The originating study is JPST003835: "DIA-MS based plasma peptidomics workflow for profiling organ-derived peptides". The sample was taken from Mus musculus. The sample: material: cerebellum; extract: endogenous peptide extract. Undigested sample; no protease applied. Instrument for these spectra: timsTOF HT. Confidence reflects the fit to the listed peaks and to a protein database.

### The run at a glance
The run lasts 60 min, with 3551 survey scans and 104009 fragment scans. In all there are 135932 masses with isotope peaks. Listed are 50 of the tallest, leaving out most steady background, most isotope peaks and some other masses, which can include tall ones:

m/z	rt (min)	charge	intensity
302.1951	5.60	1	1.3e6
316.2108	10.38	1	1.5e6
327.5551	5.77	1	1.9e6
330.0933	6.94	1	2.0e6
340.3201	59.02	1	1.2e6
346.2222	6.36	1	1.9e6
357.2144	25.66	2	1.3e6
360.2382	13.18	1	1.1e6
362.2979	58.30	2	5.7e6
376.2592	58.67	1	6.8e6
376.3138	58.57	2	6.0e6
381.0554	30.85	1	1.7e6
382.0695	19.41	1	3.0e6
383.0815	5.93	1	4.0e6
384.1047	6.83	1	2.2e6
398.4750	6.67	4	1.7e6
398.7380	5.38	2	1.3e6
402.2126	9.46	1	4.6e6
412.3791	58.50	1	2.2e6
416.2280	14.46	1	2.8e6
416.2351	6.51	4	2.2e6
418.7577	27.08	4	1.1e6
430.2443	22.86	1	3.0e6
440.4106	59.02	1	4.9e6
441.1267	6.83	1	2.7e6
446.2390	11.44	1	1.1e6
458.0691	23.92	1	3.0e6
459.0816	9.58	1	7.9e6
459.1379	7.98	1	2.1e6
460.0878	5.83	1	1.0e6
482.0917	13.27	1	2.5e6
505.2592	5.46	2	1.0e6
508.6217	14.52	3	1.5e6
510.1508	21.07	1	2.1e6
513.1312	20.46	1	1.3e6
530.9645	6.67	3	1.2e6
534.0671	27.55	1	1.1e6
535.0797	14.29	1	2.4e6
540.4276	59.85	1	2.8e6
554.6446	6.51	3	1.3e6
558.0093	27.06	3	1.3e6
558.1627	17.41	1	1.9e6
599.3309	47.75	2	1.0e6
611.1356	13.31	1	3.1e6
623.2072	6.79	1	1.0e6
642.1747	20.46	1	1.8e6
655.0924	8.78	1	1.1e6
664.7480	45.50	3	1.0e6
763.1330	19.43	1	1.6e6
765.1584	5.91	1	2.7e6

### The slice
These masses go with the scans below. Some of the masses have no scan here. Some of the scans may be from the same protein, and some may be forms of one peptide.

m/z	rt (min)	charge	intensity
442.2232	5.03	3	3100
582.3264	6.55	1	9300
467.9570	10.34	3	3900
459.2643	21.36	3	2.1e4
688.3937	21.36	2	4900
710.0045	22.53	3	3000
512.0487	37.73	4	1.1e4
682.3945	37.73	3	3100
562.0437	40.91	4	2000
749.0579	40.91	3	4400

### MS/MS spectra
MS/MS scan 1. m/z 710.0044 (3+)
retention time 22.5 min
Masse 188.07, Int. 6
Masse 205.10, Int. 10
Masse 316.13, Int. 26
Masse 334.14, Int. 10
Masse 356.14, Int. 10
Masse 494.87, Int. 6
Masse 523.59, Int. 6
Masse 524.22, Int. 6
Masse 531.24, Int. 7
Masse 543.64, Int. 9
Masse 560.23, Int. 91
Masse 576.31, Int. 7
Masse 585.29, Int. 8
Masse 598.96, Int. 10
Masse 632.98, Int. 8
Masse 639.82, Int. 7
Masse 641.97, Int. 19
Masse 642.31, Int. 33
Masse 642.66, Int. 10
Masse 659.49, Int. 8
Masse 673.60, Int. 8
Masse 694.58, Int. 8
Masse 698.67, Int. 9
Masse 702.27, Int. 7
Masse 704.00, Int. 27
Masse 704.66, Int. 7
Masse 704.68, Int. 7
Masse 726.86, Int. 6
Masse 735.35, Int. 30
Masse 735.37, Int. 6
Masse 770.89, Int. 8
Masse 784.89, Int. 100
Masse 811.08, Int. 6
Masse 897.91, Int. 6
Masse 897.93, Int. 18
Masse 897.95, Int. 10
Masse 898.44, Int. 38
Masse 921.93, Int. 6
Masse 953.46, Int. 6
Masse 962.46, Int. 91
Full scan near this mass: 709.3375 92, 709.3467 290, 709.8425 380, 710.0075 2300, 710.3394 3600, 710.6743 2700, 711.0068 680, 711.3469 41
Matches:
1. GTKDEGPKEVQHYVPEEW, 0.90
From: G-protein coupled receptor 37-like 1 (Gpr37l1, Q99JG2)
Explained peaks: y1 = 205.10 | y2-H2O = 316.13 | y2 = 334.14 | b5 = 531.24 | y4 = 560.23 | b11^2 = 585.29 | precursor-H2O^3 = 704.00 | b13^2 = 735.35 | y12^2 = 770.89 | b14^2 = 784.89 | b16^2 = 897.93 | b16^2 M+1 = 898.44 | b17-H2O^2 = 953.46 | b17^2 = 962.46

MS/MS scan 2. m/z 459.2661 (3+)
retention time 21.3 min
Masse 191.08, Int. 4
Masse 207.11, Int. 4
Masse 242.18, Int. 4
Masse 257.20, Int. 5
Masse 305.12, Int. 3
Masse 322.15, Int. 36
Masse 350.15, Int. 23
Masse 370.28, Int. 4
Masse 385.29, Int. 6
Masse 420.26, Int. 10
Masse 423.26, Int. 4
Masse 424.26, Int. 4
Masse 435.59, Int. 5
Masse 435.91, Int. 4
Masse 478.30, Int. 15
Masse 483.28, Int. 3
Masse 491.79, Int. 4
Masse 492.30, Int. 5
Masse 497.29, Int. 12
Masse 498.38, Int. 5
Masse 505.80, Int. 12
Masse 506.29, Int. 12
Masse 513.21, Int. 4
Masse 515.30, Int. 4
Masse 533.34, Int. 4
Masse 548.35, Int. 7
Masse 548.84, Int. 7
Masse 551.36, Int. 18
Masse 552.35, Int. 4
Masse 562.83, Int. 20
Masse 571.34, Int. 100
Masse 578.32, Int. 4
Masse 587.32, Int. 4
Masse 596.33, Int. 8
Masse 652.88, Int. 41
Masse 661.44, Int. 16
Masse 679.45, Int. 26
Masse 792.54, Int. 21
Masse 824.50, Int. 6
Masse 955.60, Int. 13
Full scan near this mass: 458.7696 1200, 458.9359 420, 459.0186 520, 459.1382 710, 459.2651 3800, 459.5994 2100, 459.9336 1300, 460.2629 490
Matches:
1. AYWYLKKKYI, 0.99
From: Ganglioside-induced differentiation-associated protein 1-like 1 (Gdap1l1, Q8VE33)
Explained peaks: a2 = 207.11 | internal-YW-CO = 322.15 | internal-YW = 350.15 | internal-LKK = 370.28 | internal-KKK = 385.29 | internal-KKY = 420.26 | y3 = 423.26 | y9^3 = 435.59 | y7^2 = 478.30 | internal-LKKK = 498.38 | internal-YWY = 513.21 | internal-KKKY = 548.35 | y4 = 551.36 | y8-NH3^2 = 562.83 | y8^2 = 571.34 | y9^2 = 652.88 | y5 = 679.45 | y6 = 792.54 | y7 = 955.60

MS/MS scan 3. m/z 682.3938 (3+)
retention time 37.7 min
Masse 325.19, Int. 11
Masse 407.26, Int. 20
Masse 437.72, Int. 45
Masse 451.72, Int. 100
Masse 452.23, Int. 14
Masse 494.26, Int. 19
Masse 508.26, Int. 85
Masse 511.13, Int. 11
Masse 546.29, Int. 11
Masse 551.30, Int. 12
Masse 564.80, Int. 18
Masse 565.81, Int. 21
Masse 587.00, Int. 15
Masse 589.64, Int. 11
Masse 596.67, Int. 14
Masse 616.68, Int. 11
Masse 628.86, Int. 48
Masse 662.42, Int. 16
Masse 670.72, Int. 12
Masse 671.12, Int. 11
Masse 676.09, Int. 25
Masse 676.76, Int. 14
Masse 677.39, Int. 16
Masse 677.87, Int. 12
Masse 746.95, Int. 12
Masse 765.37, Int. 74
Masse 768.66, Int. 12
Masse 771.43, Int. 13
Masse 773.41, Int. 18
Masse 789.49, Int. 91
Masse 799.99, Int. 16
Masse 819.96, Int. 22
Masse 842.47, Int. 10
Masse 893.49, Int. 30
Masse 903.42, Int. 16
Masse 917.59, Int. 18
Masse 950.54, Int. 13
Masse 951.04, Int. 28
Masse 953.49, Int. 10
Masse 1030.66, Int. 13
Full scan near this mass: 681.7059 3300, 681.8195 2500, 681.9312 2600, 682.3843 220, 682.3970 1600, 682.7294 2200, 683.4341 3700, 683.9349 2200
Matches:
1. (ac)-SFRFGQHLIKPSVVFLK, 0.99
From: Bis(5'-adenosyl)-triphosphatase (Fhit, O89106)
Explained peaks: y3 = 407.26 | b7^2 = 451.72 | b8^2 = 508.26 | b9^2 = 564.80 | b10^2 = 628.86 | b11^2 = 677.39 | b6 = 765.37 | y7 = 789.49 | b14^2 = 819.96 | b15^2 = 893.49 | y8 = 917.59 | y9 = 1030.66

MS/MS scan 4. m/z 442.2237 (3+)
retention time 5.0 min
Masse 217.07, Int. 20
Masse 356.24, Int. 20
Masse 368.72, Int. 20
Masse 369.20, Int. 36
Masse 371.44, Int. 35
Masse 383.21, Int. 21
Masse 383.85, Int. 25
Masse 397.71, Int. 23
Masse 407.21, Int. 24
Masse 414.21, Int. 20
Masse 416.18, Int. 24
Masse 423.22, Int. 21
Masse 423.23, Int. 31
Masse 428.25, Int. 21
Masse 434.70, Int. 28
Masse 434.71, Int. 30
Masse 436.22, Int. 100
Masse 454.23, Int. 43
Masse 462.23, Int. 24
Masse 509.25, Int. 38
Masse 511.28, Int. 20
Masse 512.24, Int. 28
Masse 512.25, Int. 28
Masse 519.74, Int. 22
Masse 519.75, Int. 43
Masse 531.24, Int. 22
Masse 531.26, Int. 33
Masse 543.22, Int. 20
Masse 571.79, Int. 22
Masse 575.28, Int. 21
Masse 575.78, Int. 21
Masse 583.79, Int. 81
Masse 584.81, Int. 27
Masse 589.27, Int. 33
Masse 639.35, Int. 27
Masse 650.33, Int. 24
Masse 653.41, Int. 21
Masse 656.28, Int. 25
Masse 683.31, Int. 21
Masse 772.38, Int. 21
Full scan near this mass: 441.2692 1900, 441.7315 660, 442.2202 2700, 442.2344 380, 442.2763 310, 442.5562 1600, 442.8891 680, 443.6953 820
Matches:
1. GTKDEGPKEVQH, 0.99
From: G-protein coupled receptor 37-like 1 (Gpr37l1, Q99JG2)
Explained peaks: y6^2 = 369.20 | y3 = 383.21 | y7^2 = 397.71 | b8^2 = 407.21 | precursor-H2O^3 = 436.22 | y8^2 = 462.23 | y4 = 512.24 | b10-H2O^2 = 512.25 | y9^2 = 519.75 | b5 = 531.24 | y10-NH3^2 = 575.28 | y10-NH3^2 M+1 = 575.78 | y10^2 = 583.79

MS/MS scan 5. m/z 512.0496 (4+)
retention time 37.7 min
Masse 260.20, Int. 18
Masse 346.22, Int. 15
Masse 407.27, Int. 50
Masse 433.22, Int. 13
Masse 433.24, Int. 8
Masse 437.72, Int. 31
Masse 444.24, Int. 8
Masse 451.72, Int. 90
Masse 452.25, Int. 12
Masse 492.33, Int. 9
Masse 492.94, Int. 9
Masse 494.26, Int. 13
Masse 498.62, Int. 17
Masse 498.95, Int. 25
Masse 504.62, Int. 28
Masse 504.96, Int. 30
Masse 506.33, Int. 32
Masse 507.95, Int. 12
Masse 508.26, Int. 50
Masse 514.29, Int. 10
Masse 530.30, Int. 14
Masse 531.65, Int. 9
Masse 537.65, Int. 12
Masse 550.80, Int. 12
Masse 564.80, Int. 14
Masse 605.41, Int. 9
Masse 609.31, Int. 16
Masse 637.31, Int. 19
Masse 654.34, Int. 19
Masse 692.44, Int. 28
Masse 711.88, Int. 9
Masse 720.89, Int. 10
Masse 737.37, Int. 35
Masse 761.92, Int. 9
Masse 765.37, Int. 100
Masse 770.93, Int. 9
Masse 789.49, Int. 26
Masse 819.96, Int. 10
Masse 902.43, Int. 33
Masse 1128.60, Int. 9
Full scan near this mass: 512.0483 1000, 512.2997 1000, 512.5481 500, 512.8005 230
Same neutral mass as scan 3, in a different charge state and at about the same time. Shared peaks include that scan's b6, b7^2, b8^2, b9^2, b14^2, y3 and y7.
Matches:
1. (ac)-SFRFGQHLIKPSVVFLK, 0.99
From: Bis(5'-adenosyl)-triphosphatase (Fhit, O89106)
Explained peaks: y2 = 260.20 | internal-VVF = 346.22 | y3 = 407.27 | b3 = 433.22 | internal-SVVF = 433.24 | b7^2 = 451.72 | internal-HLIK = 492.33 | y4 = 506.33 | b8^2 = 508.26 | internal-PSVVF = 530.30 | b9^2 = 564.80 | y5 = 605.41 | a5 = 609.31 | b5 = 637.31 | y6 = 692.44 | b12-H2O^2 = 711.88 | b12^2 = 720.89 | a6 = 737.37 | b6 = 765.37 | y7 = 789.49 | b14^2 = 819.96 | b7 = 902.43 | b9 = 1128.60

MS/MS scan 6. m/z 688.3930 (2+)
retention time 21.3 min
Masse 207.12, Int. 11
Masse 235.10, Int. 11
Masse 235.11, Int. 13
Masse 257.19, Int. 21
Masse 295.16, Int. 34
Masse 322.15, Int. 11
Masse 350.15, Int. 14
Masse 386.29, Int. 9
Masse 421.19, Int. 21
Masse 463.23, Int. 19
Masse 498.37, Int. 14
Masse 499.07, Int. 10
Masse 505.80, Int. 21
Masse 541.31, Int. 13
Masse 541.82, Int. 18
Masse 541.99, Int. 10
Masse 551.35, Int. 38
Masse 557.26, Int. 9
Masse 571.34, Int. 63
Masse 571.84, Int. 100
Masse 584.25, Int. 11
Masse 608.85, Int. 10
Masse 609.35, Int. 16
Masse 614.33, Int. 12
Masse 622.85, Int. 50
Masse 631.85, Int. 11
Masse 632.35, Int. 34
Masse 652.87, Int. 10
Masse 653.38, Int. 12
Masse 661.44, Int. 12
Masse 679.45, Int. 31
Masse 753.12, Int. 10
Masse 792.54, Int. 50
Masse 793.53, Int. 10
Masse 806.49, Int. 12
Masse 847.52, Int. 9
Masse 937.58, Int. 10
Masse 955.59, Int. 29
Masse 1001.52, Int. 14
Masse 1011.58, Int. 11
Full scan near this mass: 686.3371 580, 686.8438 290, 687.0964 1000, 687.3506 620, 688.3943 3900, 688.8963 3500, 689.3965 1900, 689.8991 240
The same neutral mass as scan 2, in a different charge state and at about the same time. The peaks in common include that scan's y4, y5, y6, y7, y8^2 and y9^2.
Matches:
1. AYWYLKKKYI, 0.99
From: Ganglioside-induced differentiation-associated protein 1-like 1 (Gdap1l1, Q8VE33)
Explained peaks: b2 = 235.11 | y2 = 295.16 | b3 = 421.19 | internal-WYL = 463.23 | internal-LKKK = 498.37 | b8^2 = 541.31 | y4 = 551.35 | y8^2 = 571.34 | b4 = 584.25 | b9-NH3^2 = 614.33 | b9^2 = 622.85 | y9^2 = 652.87 | y5 = 679.45 | y6 = 792.54 | y7 = 955.59

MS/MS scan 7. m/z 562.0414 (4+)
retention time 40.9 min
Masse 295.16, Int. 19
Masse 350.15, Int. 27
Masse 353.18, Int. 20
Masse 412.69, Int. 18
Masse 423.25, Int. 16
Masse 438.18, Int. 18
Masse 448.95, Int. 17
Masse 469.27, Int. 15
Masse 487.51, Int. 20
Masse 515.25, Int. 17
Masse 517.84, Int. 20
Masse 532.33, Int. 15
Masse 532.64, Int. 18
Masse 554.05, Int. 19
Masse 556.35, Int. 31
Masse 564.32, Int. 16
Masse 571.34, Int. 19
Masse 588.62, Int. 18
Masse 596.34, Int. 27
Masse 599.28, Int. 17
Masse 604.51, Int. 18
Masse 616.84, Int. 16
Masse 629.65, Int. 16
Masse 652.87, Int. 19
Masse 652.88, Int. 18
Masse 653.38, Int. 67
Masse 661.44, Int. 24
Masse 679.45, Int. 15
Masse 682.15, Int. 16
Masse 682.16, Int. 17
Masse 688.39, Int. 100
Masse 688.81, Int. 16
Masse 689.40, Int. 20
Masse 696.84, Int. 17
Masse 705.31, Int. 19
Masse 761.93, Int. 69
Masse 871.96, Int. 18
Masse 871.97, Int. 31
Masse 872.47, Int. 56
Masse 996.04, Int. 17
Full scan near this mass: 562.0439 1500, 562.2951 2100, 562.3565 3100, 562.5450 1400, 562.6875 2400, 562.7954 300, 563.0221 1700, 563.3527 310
Against scan 2, the neutral mass is about 869.36 Da heavier. The peaks in common include that scan's y3, y5, y8^2 and y9^2.
Matches:
1. GSLGGMGYFAYWYLKKKYI, 0.90
From: Ganglioside-induced differentiation-associated protein 1-like 1 (Gdap1l1, Q8VE33)
Explained peaks: y2 = 295.16 | y3 = 423.25 | y8^2 = 571.34 | y9^2 = 652.87 | y5 = 679.45 | y10^2 = 688.39 | b8-H2O = 705.31 | y11^2 = 761.93 | y13^2 = 871.97 | y13^2 M+1 = 872.47

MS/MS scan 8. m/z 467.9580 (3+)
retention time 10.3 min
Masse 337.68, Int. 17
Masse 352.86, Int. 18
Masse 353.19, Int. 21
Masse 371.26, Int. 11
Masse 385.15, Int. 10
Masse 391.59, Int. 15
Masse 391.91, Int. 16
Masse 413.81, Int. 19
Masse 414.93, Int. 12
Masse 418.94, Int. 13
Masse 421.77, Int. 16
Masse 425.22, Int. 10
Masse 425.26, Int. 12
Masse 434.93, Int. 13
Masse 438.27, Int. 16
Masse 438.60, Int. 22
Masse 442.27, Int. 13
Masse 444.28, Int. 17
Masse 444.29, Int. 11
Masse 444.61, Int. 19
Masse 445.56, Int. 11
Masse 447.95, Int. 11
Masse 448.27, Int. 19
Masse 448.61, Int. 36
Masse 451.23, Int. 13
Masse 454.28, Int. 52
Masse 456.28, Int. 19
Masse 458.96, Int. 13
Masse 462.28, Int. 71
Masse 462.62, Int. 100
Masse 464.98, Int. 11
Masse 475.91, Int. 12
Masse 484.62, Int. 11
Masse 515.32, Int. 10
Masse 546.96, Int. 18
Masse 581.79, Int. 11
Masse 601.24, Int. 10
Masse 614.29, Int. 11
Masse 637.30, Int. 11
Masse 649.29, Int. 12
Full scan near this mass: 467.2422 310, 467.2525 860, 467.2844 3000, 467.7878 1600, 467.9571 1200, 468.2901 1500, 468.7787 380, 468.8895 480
Matches:
1. MLLALVVFAVGIVG, 0.50
From: G-protein coupled receptor 37-like 1 (Gpr37l1, Q99JG2), if the peptide is right
Explained peaks: y5 = 444.28 | precursor-NH3^3 = 462.28 | precursor-NH3^3 M+1 = 462.62 | y6 = 515.32

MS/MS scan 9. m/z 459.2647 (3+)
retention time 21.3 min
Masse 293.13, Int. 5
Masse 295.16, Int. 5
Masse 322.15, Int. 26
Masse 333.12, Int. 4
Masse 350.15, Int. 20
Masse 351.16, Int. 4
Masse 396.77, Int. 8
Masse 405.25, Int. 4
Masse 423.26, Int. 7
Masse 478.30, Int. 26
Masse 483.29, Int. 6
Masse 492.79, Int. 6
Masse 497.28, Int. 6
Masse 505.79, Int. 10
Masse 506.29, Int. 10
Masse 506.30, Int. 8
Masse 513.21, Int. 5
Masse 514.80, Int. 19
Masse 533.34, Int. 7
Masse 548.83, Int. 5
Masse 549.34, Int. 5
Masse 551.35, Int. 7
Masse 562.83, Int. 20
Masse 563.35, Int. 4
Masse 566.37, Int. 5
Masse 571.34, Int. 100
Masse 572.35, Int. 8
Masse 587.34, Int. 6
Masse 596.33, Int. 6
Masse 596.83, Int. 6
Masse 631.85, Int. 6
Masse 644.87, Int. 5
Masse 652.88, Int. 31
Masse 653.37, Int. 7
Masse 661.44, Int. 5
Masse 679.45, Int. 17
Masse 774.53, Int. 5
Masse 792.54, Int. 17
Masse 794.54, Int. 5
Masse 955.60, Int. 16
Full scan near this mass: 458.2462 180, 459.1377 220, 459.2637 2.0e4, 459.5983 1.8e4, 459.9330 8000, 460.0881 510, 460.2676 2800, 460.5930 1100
The same neutral mass as scan 6, in a different charge state and at about the same time. Shared peaks include scan 6's y2, y4, y5, y6, y7, y8^2 and y9^2.
Matches:
1. AYWYLKKKYI, 0.99
From: Ganglioside-induced differentiation-associated protein 1-like 1 (Gdap1l1, Q8VE33)
Explained peaks: y2 = 295.16 | internal-YW-CO = 322.15 | internal-YW = 350.15 | y6^2 = 396.77 | y3 = 423.26 | y7^2 = 478.30 | internal-YWY = 513.21 | y4 = 551.35 | y8-NH3^2 = 562.83 | y8^2 = 571.34 | y9^2 = 652.88 | y5 = 679.45 | y6 = 792.54 | y7 = 955.60

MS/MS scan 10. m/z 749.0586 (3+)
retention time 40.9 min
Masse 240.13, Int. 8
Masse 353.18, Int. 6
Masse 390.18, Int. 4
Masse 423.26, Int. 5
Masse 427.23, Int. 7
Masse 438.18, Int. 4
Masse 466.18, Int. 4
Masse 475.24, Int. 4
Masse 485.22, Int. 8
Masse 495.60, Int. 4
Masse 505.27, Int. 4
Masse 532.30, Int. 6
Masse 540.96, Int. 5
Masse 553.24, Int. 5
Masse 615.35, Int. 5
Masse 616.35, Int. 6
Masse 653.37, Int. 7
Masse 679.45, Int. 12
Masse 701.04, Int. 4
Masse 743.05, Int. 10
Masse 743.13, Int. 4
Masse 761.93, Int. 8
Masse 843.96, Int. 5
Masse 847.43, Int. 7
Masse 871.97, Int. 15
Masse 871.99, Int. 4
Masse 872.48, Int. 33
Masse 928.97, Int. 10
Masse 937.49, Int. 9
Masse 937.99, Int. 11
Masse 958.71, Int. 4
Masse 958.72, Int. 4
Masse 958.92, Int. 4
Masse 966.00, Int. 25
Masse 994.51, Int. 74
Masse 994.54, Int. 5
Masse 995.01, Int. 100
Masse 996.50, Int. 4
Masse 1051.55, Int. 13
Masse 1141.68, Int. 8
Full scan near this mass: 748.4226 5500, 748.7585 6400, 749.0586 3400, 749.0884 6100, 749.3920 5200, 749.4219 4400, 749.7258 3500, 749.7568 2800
The same neutral mass as scan 7, in a different charge state and at about the same time. Recurring here: that scan's y3, y5, y11^2 and y13^2.
Matches:
1. GSLGGMGYFAYWYLKKKYI, 0.90
From: Ganglioside-induced differentiation-associated protein 1-like 1 (Gdap1l1, Q8VE33)
Explained peaks: b3-H2O = 240.13 | y3 = 423.26 | b6-H2O = 485.22 | y5 = 679.45 | y17^3 = 701.04 | precursor-H2O^3 = 743.05 | y11^2 = 761.93 | y13^2 = 871.97 | y14-NH3^2 = 928.97 | y14^2 = 937.49 | y14^2 M+1 = 937.99 | y15^2 = 966.00 | y16^2 = 994.51 | y16^2 M+1 = 995.01 | y8 = 1141.68

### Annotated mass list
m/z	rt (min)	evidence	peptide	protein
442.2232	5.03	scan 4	GTKDEGPKEVQH	Gpr37l1
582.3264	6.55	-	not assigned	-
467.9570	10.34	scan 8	MLLALVVFAVGIVG (uncertain)	Gpr37l1, if the peptide is right
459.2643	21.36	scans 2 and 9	AYWYLKKKYI	Gdap1l1
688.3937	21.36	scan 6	AYWYLKKKYI	Gdap1l1
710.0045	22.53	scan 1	GTKDEGPKEVQHYVPEEW	Gpr37l1
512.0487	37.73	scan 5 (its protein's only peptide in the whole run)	(ac)-SFRFGQHLIKPSVVFLK	Fhit (rests on one peptide)
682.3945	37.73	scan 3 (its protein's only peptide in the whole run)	(ac)-SFRFGQHLIKPSVVFLK	Fhit (rests on one peptide)
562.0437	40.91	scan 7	GSLGGMGYFAYWYLKKKYI	Gdap1l1
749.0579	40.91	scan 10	GSLGGMGYFAYWYLKKKYI	Gdap1l1

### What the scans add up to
- Scans 1 and 4: 2 peptides of G-protein coupled receptor 37-like 1 (Gpr37l1, Q99JG2). These scans cover residues 47-64 of its 481 residues. Scan 8 may belong here too.
- Scans 2, 6, 7, 9 and 10: 2 peptides of Ganglioside-induced differentiation-associated protein 1-like 1 (Gdap1l1, Q8VE33). These scans cover residues 352-370 of its 370 residues.